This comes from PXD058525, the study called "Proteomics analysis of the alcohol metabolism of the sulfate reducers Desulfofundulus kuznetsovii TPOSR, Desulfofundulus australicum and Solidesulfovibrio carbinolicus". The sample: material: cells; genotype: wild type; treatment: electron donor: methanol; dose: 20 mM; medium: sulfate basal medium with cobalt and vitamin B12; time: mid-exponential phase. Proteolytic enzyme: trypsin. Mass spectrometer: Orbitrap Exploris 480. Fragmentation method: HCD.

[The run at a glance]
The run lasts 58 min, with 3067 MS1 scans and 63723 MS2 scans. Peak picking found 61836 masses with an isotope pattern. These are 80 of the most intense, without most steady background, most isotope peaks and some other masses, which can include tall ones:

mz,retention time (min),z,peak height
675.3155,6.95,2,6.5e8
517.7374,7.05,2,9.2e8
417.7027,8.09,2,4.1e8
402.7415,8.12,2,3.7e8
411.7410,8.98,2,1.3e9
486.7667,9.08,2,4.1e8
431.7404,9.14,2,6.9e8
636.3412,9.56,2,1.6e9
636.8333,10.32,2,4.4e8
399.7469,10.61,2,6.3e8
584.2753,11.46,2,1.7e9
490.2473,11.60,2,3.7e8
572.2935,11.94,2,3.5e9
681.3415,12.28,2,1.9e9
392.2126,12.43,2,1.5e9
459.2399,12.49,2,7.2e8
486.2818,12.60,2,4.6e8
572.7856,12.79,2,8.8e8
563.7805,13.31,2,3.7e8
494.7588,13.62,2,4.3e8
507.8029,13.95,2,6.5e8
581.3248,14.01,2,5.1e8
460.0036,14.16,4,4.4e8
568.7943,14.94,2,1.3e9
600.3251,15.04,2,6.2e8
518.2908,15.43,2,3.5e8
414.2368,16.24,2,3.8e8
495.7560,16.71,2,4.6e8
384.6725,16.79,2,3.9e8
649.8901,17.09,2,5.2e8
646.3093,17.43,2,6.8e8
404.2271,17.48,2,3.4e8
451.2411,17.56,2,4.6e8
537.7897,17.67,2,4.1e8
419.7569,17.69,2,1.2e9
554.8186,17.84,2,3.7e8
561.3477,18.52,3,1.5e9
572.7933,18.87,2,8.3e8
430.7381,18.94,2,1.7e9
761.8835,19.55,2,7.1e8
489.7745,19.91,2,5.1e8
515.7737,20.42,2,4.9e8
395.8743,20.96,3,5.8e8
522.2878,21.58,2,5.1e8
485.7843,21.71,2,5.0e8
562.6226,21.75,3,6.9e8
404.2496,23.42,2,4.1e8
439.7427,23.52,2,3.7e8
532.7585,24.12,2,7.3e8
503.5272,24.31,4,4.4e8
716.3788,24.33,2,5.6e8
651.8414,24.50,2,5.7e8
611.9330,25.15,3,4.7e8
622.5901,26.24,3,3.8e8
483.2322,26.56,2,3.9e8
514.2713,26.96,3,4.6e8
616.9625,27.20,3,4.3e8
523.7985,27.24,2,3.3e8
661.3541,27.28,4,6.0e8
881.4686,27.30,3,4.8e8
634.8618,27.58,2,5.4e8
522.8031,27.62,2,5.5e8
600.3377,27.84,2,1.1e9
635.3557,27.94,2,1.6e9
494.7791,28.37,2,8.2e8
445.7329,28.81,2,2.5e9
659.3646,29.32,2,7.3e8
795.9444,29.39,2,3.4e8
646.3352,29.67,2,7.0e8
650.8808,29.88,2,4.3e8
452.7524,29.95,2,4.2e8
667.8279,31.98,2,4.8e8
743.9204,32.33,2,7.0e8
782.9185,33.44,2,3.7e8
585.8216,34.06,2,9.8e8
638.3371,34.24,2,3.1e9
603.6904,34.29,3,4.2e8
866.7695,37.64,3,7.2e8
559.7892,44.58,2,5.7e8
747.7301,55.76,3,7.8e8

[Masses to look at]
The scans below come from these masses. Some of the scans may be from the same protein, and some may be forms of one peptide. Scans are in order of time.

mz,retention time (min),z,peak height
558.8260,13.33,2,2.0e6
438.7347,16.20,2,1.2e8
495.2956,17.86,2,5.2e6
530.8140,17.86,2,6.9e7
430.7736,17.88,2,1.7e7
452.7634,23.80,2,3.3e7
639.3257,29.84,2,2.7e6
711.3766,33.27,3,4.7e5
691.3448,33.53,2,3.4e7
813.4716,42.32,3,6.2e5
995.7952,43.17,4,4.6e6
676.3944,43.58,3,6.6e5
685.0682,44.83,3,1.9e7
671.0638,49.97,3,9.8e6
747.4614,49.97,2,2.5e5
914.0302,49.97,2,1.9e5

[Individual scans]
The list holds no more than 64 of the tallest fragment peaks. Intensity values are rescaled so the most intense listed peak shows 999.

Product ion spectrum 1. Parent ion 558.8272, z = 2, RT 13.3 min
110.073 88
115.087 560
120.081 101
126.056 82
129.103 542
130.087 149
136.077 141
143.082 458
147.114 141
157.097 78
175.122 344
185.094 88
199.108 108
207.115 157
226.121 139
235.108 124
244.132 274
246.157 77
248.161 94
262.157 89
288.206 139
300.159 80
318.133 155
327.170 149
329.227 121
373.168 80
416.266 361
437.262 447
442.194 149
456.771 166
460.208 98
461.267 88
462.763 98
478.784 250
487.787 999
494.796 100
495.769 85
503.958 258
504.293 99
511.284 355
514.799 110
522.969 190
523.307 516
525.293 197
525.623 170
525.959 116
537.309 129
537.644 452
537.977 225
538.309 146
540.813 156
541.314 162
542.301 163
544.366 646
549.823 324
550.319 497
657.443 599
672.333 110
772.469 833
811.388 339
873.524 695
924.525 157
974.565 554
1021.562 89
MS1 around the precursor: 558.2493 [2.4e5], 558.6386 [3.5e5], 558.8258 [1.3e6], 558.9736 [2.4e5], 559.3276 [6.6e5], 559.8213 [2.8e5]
Possible identities:
1) AATTDIKQLR (99%)
Identified fragments:
| m/z | ion |
|---|---|
| 175.122 | y1 |
| 288.206 | y2 |
| 416.266 | y3 |
| 544.366 | y4 |
| 657.443 | y5 |
| 329.227 | y5++ |
| 772.469 | y6 |
| 873.524 | y7 |
| 437.262 | y7++ |
| 974.565 | y8 |
| 487.787 | y8++ |
| 523.307 | y9++ |
| 143.082 | b2 |
| 244.132 | b3 |
| 460.208 | b5 |
| 478.784 | y8-H2O++ |
| 514.799 | y9-NH3++ |
| 226.121 | b3-H2O |
| 327.170 | b4-H2O |
| 442.194 | b5-H2O |
| 924.525 | b9-H2O |
| 462.763 | b9-H2O++ |
| 115.087 | a2 |
| 549.823 | parent-H2O++ |
| 550.319 | parent-NH3++ |
| 318.133 | int. TTD |

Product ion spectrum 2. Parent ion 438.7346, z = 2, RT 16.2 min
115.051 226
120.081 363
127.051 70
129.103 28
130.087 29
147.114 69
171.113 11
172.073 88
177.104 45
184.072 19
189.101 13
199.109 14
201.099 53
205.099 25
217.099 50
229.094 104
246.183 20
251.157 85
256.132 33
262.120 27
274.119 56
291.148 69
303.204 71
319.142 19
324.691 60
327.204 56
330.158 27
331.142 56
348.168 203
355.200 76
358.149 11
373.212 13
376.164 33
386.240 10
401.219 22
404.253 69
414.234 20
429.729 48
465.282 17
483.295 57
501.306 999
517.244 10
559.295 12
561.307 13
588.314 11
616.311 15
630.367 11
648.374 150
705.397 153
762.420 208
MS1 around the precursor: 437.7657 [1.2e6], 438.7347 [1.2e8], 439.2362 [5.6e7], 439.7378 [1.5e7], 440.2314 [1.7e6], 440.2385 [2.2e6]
Possible identities:
1) GGGGFPTGVK (99%)
Identified fragments:
| m/z | ion |
|---|---|
| 147.114 | y1 |
| 246.183 | y2 |
| 303.204 | y3 |
| 404.253 | y4 |
| 501.306 | y5 |
| 251.157 | y5++ |
| 648.374 | y6 |
| 324.691 | y6++ |
| 705.397 | y7 |
| 762.420 | y8 |
| 115.051 | b2 |
| 172.073 | b3 |
| 229.094 | b4 |
| 376.164 | b5 |
| 129.103 | y1-H2O |
| 130.087 | y1-NH3 |
| 386.240 | y4-H2O |
| 483.295 | y5-H2O |
| 630.367 | y6-H2O |
| 401.219 | y9-H2O++ |
| 358.149 | b5-H2O |
| 201.099 | a4 |
| 348.168 | a5 |
| 429.729 | parent-H2O++ |
| 171.113 | int. PT-CO |
| 177.104 | int. GF-CO |
| 199.109 | int. PT |
| 205.099 | int. GF |
| 256.132 | int. PTG |
| 262.120 | int. GGF |
| 319.142 | int. GGGF |
| 355.200 | int. PTGV |
| 120.081 | Imm-F |

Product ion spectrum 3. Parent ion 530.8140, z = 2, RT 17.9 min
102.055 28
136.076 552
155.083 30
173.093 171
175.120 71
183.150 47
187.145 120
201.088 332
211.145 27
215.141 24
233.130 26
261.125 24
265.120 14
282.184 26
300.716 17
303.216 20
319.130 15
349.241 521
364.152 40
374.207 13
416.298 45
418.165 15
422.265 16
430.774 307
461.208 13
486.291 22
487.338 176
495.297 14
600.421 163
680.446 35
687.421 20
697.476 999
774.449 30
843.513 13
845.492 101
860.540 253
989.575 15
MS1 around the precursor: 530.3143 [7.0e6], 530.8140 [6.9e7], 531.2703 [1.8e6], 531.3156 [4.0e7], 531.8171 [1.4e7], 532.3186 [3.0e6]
Possible identities:
1) AEYPLAIKR (99%)
Identified fragments:
| m/z | ion |
|---|---|
| 175.120 | y1 |
| 303.216 | y2 |
| 416.298 | y3 |
| 487.338 | y4 |
| 600.421 | y5 |
| 300.716 | y5++ |
| 697.476 | y6 |
| 349.241 | y6++ |
| 860.540 | y7 |
| 430.774 | y7++ |
| 989.575 | y8 |
| 495.297 | y8++ |
| 201.088 | b2 |
| 364.152 | b3 |
| 461.208 | b4 |
| 680.446 | y6-NH3 |
| 843.513 | y7-NH3 |
| 422.265 | y7-NH3++ |
| 486.291 | y8-H2O++ |
| 173.093 | a2 |
| 183.150 | int. PL-CO |
| 211.145 | int. PL |
| 233.130 | int. YP-CO |
| 261.125 | int. YP |
| 282.184 | int. PLA |
| 374.207 | int. YPL |
| 102.055 | Imm-E |
| 136.076 | Imm-Y |

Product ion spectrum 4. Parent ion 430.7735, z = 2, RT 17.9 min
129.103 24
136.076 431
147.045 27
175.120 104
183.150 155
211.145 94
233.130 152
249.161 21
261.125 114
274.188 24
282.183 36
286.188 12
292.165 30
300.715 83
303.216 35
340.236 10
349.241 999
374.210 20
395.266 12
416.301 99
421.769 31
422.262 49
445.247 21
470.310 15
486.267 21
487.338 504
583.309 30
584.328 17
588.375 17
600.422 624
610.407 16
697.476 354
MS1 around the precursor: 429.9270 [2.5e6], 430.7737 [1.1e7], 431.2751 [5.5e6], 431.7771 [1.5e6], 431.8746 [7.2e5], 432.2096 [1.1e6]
Compared with scan 3, this peptide measures about 200.08 Da lighter. The two peak together, so the shorter may have broken off the longer in the ion source. Recurring here: that scan's y1, y2, y3, y4, y5, y5++, y6 and y6++. Moved by the same mass: scan 3's b4 to 261.125 (b2 here).
Possible identities:
1) YPLAIKR (99%)
Identified fragments:
| m/z | ion |
|---|---|
| 175.120 | y1 |
| 303.216 | y2 |
| 416.301 | y3 |
| 487.338 | y4 |
| 600.422 | y5 |
| 300.715 | y5++ |
| 697.476 | y6 |
| 349.241 | y6++ |
| 261.125 | b2 |
| 374.210 | b3 |
| 445.247 | b4 |
| 286.188 | y2-NH3 |
| 470.310 | y4-NH3 |
| 233.130 | a2 |
| 421.769 | parent-H2O++ |
| 422.262 | parent-NH3++ |
| 183.150 | int. PL-CO |
| 211.145 | int. PL |
| 282.183 | int. PLA |
| 395.266 | int. PLAI |
| 136.076 | Imm-Y |

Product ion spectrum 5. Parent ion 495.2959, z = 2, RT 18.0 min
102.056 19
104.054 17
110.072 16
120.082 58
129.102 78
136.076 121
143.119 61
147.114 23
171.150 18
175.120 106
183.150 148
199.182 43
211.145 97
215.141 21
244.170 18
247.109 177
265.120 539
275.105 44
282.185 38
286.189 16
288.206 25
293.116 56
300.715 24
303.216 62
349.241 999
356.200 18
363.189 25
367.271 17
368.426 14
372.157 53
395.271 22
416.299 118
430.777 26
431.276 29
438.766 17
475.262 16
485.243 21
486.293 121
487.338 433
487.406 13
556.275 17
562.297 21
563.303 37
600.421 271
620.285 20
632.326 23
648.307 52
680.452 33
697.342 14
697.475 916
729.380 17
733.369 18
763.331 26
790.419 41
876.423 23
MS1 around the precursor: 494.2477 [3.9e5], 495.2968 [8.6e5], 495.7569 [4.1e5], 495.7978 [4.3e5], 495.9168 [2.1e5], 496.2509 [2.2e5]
Relative to scan 3, the neutral mass is about 71.04 Da lighter. The two peak together, so the shorter may have broken off the longer in the ion source. Recurring here: scan 3's y2, y3, y4, y5, y5++, y6, y6++ and y7++. Moved by the same mass: that scan's b3 to 293.116 (b2 here).
Possible identities:
1) EYPLAIKR (99%)
Identified fragments:
| m/z | ion |
|---|---|
| 175.120 | y1 |
| 303.216 | y2 |
| 416.299 | y3 |
| 487.338 | y4 |
| 244.170 | y4++ |
| 600.421 | y5 |
| 300.715 | y5++ |
| 697.475 | y6 |
| 349.241 | y6++ |
| 430.777 | y7++ |
| 293.116 | b2 |
| 286.189 | y2-NH3 |
| 680.452 | y6-NH3 |
| 275.105 | b2-H2O |
| 372.157 | b3-H2O |
| 485.243 | b4-H2O |
| 556.275 | b5-H2O |
| 102.056 | a1 |
| 265.120 | a2 |
| 486.293 | parent-H2O++ |
| 183.150 | int. PL-CO |
| 211.145 | int. PL |
| 282.185 | int. PLA |
| 136.076 | Imm-Y |

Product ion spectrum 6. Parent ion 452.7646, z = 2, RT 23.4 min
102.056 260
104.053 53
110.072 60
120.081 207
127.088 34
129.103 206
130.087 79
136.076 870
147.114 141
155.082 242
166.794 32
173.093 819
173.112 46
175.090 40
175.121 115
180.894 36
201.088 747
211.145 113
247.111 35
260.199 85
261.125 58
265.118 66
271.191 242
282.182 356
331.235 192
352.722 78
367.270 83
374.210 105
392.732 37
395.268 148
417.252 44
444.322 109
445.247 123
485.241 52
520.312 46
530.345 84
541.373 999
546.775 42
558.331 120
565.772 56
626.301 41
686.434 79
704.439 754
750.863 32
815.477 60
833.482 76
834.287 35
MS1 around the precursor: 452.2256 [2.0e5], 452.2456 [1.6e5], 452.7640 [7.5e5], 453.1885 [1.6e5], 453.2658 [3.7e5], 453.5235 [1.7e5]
Relative to scan 3, the neutral mass is about 156.10 Da lighter. Recurring here: that scan's b2. Shifted by that mass: scan 3's y2 to 147.114 (y1 here), y3 to 260.199 (y2 here), y4 to 331.235 (y3 here), y5 to 444.322 (y4 here), y6 to 541.373 (y5 here).
Possible identities:
1) AEYPLAIK (99%)
Identified fragments:
| m/z | ion |
|---|---|
| 147.114 | y1 |
| 260.199 | y2 |
| 331.235 | y3 |
| 444.322 | y4 |
| 541.373 | y5 |
| 271.191 | y5++ |
| 704.439 | y6 |
| 352.722 | y6++ |
| 833.482 | y7 |
| 201.088 | b2 |
| 129.103 | y1-H2O |
| 130.087 | y1-NH3 |
| 815.477 | y7-H2O |
| 173.093 | a2 |
| 211.145 | int. PL |
| 261.125 | int. YP |
| 282.182 | int. PLA |
| 374.210 | int. YPL |
| 395.268 | int. PLAI |
| 445.247 | int. YPLA |
| 102.056 | Imm-E |
| 136.076 | Imm-Y |

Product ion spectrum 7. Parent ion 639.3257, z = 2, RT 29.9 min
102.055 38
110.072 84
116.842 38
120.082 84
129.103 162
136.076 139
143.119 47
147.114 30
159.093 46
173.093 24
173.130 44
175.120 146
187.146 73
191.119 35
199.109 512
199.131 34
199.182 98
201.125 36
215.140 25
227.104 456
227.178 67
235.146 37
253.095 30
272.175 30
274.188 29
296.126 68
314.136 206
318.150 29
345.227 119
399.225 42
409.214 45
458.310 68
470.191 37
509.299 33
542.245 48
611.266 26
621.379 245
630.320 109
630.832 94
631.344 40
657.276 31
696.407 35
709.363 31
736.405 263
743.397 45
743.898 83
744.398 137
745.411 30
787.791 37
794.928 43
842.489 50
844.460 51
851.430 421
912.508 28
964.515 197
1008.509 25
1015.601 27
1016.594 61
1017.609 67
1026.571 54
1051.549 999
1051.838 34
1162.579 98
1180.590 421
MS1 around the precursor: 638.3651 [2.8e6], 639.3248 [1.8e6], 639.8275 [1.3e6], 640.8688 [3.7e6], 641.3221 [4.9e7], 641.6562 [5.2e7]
Possible identities:
1) PESLDDYIAVR (99%)
Identified fragments:
| m/z | ion |
|---|---|
| 175.120 | y1 |
| 274.188 | y2 |
| 345.227 | y3 |
| 458.310 | y4 |
| 621.379 | y5 |
| 736.405 | y6 |
| 851.430 | y7 |
| 964.515 | y8 |
| 1051.549 | y9 |
| 1180.590 | y10 |
| 227.104 | b2 |
| 314.136 | b3 |
| 542.245 | b5 |
| 657.276 | b6 |
| 1162.579 | y10-H2O |
| 296.126 | b3-H2O |
| 409.214 | b4-H2O |
| 199.109 | a2 |
| 630.320 | parent-H2O++ |
| 173.130 | int. SL-CO |
| 201.125 | int. SL |
| 102.055 | Imm-E |
| 136.076 | Imm-Y |

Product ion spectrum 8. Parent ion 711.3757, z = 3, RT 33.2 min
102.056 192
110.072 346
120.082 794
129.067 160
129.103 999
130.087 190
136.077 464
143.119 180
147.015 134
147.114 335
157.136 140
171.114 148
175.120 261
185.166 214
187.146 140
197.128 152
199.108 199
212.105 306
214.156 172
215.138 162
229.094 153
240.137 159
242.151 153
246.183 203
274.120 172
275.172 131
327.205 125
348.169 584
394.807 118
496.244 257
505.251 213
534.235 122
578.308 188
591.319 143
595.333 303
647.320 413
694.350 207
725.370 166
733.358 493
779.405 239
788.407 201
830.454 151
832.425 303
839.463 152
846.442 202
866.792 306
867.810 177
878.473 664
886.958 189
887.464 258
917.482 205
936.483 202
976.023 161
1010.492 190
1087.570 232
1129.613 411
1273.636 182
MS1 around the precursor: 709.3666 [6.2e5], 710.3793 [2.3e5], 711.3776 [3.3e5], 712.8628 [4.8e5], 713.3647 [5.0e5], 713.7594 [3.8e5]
Possible identities:
1) GGGGFPTGVKWGIALSNAADQK picked at isotope +1 (90%)
Identified fragments:
| m/z | ion |
|---|---|
| 147.114 | y1 |
| 275.172 | y2 |
| 733.358 | y7 |
| 846.442 | y8 |
| 917.482 | y9 |
| 1087.570 | y11 |
| 1273.636 | y12 |
| 878.473 | y17++ |
| 229.094 | b4 |
| 129.103 | y1-H2O |
| 130.087 | y1-NH3 |
| 242.151 | int. GIA |
| 120.082 | Imm-F |

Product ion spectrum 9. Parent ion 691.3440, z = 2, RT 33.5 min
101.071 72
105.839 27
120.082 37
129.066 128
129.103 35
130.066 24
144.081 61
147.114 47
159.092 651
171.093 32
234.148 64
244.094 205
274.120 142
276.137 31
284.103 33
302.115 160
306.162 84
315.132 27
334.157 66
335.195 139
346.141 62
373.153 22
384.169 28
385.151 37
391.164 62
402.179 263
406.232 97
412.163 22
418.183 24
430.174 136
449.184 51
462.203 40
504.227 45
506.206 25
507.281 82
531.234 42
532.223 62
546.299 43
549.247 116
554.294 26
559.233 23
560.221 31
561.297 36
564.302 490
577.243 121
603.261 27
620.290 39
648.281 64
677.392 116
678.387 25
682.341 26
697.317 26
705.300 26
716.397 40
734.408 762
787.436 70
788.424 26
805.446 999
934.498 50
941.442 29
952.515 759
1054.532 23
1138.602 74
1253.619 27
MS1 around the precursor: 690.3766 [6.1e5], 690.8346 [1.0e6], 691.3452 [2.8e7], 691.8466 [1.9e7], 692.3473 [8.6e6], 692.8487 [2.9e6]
Possible identities:
1) GADWFAGIGTATSK (99%)
Identified fragments:
| m/z | ion |
|---|---|
| 147.114 | y1 |
| 234.148 | y2 |
| 335.195 | y3 |
| 406.232 | y4 |
| 507.281 | y5 |
| 564.302 | y6 |
| 677.392 | y7 |
| 734.408 | y8 |
| 805.446 | y9 |
| 952.515 | y10 |
| 1138.602 | y11 |
| 1253.619 | y12 |
| 129.066 | b2 |
| 244.094 | b3 |
| 430.174 | b4 |
| 577.243 | b5 |
| 648.281 | b6 |
| 705.300 | b7 |
| 129.103 | y1-H2O |
| 716.397 | y8-H2O |
| 787.436 | y9-H2O |
| 788.424 | y9-NH3 |
| 934.498 | y10-H2O |
| 412.163 | b4-H2O |
| 559.233 | b5-H2O |
| 101.071 | a2 |
| 402.179 | a4 |
| 549.247 | a5 |
| 620.290 | a6 |
| 682.341 | parent-H2O++ |
| 274.120 | int. DW-CO |
| 276.137 | int. FAG |
| 302.115 | int. DW |
| 306.162 | int. WF-CO |
| 334.157 | int. WF |
| 373.153 | int. ADW |
| 449.184 | int. DWF |
| 120.082 | Imm-F |
| 159.092 | Imm-W |

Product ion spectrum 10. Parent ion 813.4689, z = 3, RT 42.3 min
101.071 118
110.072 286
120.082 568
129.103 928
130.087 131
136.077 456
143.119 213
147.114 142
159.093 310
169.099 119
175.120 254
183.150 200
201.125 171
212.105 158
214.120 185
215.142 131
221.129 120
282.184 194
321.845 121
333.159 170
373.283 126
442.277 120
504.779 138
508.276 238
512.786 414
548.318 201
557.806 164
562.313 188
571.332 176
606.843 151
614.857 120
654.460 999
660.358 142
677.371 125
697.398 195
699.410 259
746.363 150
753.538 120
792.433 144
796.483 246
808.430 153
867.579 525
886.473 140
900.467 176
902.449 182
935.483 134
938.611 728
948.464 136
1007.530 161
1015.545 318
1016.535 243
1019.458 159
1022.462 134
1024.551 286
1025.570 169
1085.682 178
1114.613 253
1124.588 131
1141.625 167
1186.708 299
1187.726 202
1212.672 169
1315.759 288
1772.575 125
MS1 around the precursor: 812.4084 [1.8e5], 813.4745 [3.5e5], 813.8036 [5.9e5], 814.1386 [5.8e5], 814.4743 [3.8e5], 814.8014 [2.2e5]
Possible identities:
1) WAKPTIVNNVETFANVPAIIIK (99%)
Identified fragments:
| m/z | ion |
|---|---|
| 147.114 | y1 |
| 373.283 | y3 |
| 654.460 | y6 |
| 753.538 | y7 |
| 867.579 | y8 |
| 938.611 | y9 |
| 1085.682 | y10 |
| 1186.708 | y11 |
| 1315.759 | y12 |
| 697.398 | b6 |
| 796.483 | b7 |
| 1024.551 | b9 |
| 512.786 | b9++ |
| 562.313 | b10++ |
| 677.371 | b12++ |
| 129.103 | y1-H2O |
| 130.087 | y1-NH3 |
| 699.410 | y13-NH3++ |
| 1007.530 | b9-NH3 |
| 169.099 | int. PA |
| 214.120 | int. VN |
| 215.142 | int. TI |
| 282.184 | int. PAI |
| 333.159 | int. FAN |
| 120.082 | Imm-F |
| 159.093 | Imm-W |

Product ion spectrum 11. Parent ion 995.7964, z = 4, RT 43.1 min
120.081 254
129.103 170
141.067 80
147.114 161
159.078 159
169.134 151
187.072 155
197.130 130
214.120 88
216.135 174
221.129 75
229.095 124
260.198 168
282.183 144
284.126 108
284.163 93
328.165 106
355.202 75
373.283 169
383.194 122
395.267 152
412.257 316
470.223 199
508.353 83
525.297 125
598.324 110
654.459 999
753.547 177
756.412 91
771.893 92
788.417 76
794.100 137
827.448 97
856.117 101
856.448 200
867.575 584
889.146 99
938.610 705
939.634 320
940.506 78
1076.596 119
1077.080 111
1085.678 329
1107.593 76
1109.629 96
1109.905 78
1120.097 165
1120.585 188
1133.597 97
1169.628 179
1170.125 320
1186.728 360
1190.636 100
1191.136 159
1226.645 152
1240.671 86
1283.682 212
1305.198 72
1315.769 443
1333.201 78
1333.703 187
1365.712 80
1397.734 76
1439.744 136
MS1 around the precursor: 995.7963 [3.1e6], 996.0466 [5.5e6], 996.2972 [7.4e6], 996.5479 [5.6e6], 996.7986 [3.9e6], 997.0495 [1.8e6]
Compared with scan 10, the neutral mass is about 1541.77 Da heavier. Recurring here: scan 10's y1, y3, y6, y8, y9, y10, y11 and y12. Shifted by that mass, divided by the ion's charge: that scan's b9++ to 1283.682 (b24++ here), b10++ to 1333.201 (b25++ here).
Possible identities:
1) GEPVSKPPFPAQSGYWAKPTIVNNVETFANVPAIIIK (99%)
Identified fragments:
| m/z | ion |
|---|---|
| 147.114 | y1 |
| 260.198 | y2 |
| 373.283 | y3 |
| 654.459 | y6 |
| 867.575 | y8 |
| 938.610 | y9 |
| 1085.678 | y10 |
| 1186.728 | y11 |
| 1315.769 | y12 |
| 187.072 | b2 |
| 284.126 | b3 |
| 383.194 | b4 |
| 470.223 | b5 |
| 598.324 | b6 |
| 1107.593 | b11 |
| 771.893 | b15++ |
| 1120.097 | b21++ |
| 1169.628 | b22++ |
| 1226.645 | b23++ |
| 1283.682 | b24++ |
| 856.117 | b24+++ |
| 1333.201 | b25++ |
| 889.146 | b25+++ |
| 1397.734 | b26++ |
| 129.103 | y1-H2O |
| 1439.744 | b27-NH3++ |
| 159.078 | a2 |
| 355.202 | a4 |
| 169.134 | int. PV-CO |
| 197.130 | int. PV |
| 214.120 | int. VN |
| 216.135 | int. SK |
| 229.095 | int. NN |
| 282.183 | int. PAI |
| 284.163 | int. PVS |
| 328.165 | int. VNN |
| 395.267 | int. PAII |
| 412.257 | int. PVSK |
| 508.353 | int. PAIII |
| 120.081 | Imm-F |
| 856.448 | b24+++ isotope |
| 1170.125 | b22++ isotope |
| 1333.703 | b25++ isotope |

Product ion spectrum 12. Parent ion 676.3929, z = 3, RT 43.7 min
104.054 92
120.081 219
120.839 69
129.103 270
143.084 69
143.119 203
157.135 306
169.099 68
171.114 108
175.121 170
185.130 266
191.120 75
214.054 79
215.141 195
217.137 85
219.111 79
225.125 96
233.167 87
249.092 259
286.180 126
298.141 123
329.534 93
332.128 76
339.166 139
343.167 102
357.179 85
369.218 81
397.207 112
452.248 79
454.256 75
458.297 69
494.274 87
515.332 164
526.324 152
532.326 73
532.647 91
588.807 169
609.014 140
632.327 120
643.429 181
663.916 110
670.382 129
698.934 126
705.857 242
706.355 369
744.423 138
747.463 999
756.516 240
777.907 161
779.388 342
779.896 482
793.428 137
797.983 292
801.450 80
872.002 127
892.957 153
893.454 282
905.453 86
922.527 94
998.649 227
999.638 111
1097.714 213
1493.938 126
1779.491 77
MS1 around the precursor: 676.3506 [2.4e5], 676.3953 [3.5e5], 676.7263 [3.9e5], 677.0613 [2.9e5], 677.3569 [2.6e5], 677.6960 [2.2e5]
Possible identities:
1) ALTM(+15.99)TPAEVVEIIKVAGLR (99%)
Identified fragments:
| m/z | ion |
|---|---|
| 175.121 | y1 |
| 515.332 | y5 |
| 643.429 | y6 |
| 756.516 | y7 |
| 998.649 | y9 |
| 1097.714 | y10 |
| 698.934 | y13++ |
| 1493.938 | y14 |
| 747.463 | y14++ |
| 797.983 | y15++ |
| 185.130 | b2 |
| 286.180 | b3 |
| 369.218 | b4-CH4SO |
| 157.135 | a2 |
| 298.141 | int. PAE |
| 104.054 | Imm-M |

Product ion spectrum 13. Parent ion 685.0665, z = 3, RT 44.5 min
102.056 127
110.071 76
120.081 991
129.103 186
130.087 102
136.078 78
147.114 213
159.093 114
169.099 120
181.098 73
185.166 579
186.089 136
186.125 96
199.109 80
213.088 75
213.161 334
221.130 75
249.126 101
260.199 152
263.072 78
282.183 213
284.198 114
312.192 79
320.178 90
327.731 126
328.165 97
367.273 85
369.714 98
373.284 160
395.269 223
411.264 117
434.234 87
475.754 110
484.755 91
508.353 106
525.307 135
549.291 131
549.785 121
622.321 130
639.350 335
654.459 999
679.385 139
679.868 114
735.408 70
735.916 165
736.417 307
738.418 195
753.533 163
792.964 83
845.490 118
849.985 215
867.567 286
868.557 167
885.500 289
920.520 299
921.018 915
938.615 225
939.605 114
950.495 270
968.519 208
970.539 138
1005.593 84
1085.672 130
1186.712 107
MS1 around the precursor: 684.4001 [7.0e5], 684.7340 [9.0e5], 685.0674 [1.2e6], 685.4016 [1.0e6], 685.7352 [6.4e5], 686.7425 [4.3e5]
Against scan 10, this peptide measures about 385.21 Da lighter. Shared peaks include scan 10's y1, y3, y6, y7, y8, y9, y10 and y11. Shifted by that mass: that scan's b6 to 312.192 (b3 here), b9 to 639.350 (b6 here).
Possible identities:
1) PTIVNNVETFANVPAIIIK (99%)
Identified fragments:
| m/z | ion |
|---|---|
| 147.114 | y1 |
| 260.199 | y2 |
| 373.284 | y3 |
| 654.459 | y6 |
| 327.731 | y6++ |
| 753.533 | y7 |
| 867.567 | y8 |
| 938.615 | y9 |
| 1085.672 | y10 |
| 1186.712 | y11 |
| 199.109 | b2 |
| 312.192 | b3 |
| 411.264 | b4 |
| 525.307 | b5 |
| 639.350 | b6 |
| 738.418 | b7 |
| 968.519 | b9 |
| 129.103 | y1-H2O |
| 130.087 | y1-NH3 |
| 181.098 | b2-H2O |
| 622.321 | b6-NH3 |
| 950.495 | b9-H2O |
| 284.198 | a3 |
| 679.385 | parent-NH3+++ |
| 169.099 | int. PA |
| 185.166 | int. IV-CO |
| 186.089 | int. AN |
| 213.161 | int. IV |
| 221.130 | int. TF-CO |
| 249.126 | int. TF |
| 282.183 | int. PAI |
| 328.165 | int. VNN |
| 395.269 | int. PAII |
| 508.353 | int. PAIII |
| 102.056 | Imm-E |
| 120.081 | Imm-F |

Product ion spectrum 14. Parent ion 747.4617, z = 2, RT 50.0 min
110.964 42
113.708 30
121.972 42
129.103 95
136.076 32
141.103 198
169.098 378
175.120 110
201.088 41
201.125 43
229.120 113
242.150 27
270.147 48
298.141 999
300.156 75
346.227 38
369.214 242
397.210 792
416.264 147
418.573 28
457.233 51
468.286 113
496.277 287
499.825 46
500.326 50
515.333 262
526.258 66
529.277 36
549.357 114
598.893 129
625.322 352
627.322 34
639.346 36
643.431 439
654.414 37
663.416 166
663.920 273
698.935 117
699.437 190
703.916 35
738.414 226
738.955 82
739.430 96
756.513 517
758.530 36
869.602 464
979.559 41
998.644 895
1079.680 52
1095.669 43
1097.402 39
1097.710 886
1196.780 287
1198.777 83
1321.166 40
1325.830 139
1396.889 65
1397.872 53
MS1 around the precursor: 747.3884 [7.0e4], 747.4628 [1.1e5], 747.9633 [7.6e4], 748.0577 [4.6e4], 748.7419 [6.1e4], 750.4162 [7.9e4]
Relative to scan 12, the neutral mass is about 533.25 Da lighter. Recurring here: that scan's y1, y5, y6, y7, y9, y10 and y13++.
Possible identities:
1) PAEVVEIIKVAGLR (99%)
Identified fragments:
| m/z | ion |
|---|---|
| 175.120 | y1 |
| 416.264 | y4 |
| 515.333 | y5 |
| 643.431 | y6 |
| 756.513 | y7 |
| 869.602 | y8 |
| 998.644 | y9 |
| 499.825 | y9++ |
| 1097.710 | y10 |
| 549.357 | y10++ |
| 1196.780 | y11 |
| 598.893 | y11++ |
| 1325.830 | y12 |
| 663.416 | y12++ |
| 698.935 | y13++ |
| 169.098 | b2 |
| 298.141 | b3 |
| 397.210 | b4 |
| 496.277 | b5 |
| 625.322 | b6 |
| 738.414 | b7 |
| 654.414 | y12-H2O++ |
| 141.103 | a2 |
| 270.147 | a3 |
| 369.214 | a4 |
| 468.286 | a5 |
| 201.088 | int. AE |
| 201.125 | int. EV-CO |
| 229.120 | int. EV |
| 242.150 | int. AGL |
| 300.156 | int. AEV |
| 457.233 | int. EVVE |
| 500.326 | y9++ isotope |
| 699.437 | y13++ isotope |

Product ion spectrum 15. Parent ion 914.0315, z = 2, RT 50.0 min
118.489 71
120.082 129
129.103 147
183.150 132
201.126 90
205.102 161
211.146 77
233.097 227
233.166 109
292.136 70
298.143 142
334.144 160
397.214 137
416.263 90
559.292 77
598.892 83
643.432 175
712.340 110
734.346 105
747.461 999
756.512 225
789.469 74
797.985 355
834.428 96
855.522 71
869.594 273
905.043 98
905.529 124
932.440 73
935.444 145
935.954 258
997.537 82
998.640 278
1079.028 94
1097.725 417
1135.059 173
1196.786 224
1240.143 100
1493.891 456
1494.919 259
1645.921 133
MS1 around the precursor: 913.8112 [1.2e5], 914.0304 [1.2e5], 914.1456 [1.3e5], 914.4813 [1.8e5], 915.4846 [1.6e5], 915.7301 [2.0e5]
Against scan 14, the neutral mass is about 333.14 Da heavier. The two peak together, so the shorter may have broken off the longer in the ion source. Recurring here: scan 14's y4, y6, y7, y8, y9, y11 and y11++.
Possible identities:
1) TMTPAEVVEIIKVAGLR (99%)
Identified fragments:
| m/z | ion |
|---|---|
| 416.263 | y4 |
| 643.432 | y6 |
| 756.512 | y7 |
| 869.594 | y8 |
| 998.640 | y9 |
| 1196.786 | y11 |
| 598.892 | y11++ |
| 747.461 | y14++ |
| 797.985 | y15++ |
| 233.097 | b2 |
| 334.144 | b3 |
| 789.469 | y15-NH3++ |
| 712.340 | b7-H2O |
| 205.102 | a2 |
| 298.143 | int. PAE |

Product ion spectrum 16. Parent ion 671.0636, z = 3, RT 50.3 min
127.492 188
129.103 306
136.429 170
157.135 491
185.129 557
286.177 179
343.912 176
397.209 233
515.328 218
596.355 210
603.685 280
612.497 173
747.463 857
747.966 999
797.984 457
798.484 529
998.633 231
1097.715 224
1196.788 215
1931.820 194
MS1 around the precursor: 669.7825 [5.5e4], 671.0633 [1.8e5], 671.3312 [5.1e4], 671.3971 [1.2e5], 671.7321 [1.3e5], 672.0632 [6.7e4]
Against scan 12, this peptide measures about 15.99 Da lighter. The peaks in common include that scan's b2, b3, y5, y9, y10, y14++ and y15++.
Possible identities:
1) ALTMTPAEVVEIIKVAGLR (90%)
Identified fragments:
| m/z | ion |
|---|---|
| 515.328 | y5 |
| 998.633 | y9 |
| 1097.715 | y10 |
| 1196.788 | y11 |
| 747.463 | y14++ |
| 797.984 | y15++ |
| 185.129 | b2 |
| 286.177 | b3 |
| 157.135 | a2 |
| 397.209 | int. PAEV |
| 747.966 | y14++ isotope |
| 798.484 | y15++ isotope |

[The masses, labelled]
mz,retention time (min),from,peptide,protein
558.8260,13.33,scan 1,AATTDIKQLR,NADH-quinone oxidoreductase subunit F (A0A4P6HFD4)
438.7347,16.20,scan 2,GGGGFPTGVK,NADH-quinone oxidoreductase subunit F (A0A4P6HFD4)
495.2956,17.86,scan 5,EYPLAIKR,NADH-quinone oxidoreductase subunit F (A0A4P6HFD4)
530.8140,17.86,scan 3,AEYPLAIKR,NADH-quinone oxidoreductase subunit F (A0A4P6HFD4)
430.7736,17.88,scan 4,YPLAIKR,NADH-quinone oxidoreductase subunit F (A0A4P6HFD4)
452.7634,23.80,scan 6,AEYPLAIK,NADH-quinone oxidoreductase subunit F (A0A4P6HFD4)
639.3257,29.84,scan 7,PESLDDYIAVR,NADH-quinone oxidoreductase subunit F (A0A4P6HFD4)
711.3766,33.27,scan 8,GGGGFPTGVKWGIALSNAADQK picked at isotope +1,NADH-quinone oxidoreductase subunit F (A0A4P6HFD4)
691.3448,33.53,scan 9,GADWFAGIGTATSK,NADH-quinone oxidoreductase subunit F (A0A4P6HFD4)
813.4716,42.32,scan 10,WAKPTIVNNVETFANVPAIIIK,NADH-quinone oxidoreductase subunit F (A0A4P6HFD4)
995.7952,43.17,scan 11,GEPVSKPPFPAQSGYWAKPTIVNNVETFANVPAIIIK,NADH-quinone oxidoreductase subunit F (A0A4P6HFD4)
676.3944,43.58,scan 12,ALTM(+15.99)TPAEVVEIIKVAGLR,NADH-quinone oxidoreductase subunit F (A0A4P6HFD4)
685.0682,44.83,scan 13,PTIVNNVETFANVPAIIIK,NADH-quinone oxidoreductase subunit F (A0A4P6HFD4)
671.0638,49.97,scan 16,ALTMTPAEVVEIIKVAGLR,NADH-quinone oxidoreductase subunit F (A0A4P6HFD4)
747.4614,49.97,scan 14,PAEVVEIIKVAGLR,NADH-quinone oxidoreductase subunit F (A0A4P6HFD4)
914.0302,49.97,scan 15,TMTPAEVVEIIKVAGLR,NADH-quinone oxidoreductase subunit F (A0A4P6HFD4)

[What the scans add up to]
- Scans 1, 2, 3, 4, 5, 6, 7, 8, 9, 10, 11, 12, 13, 14, 15 and 16: 15 peptides of NADH-quinone oxidoreductase subunit F (C3Y92_00835, A0A4P6HFD4, Solidesulfovibrio carbinolicus). These scans cover residues 2-11, 22-32, 40-58, 61-82, 131-139 and 192-242 of its 490 residues.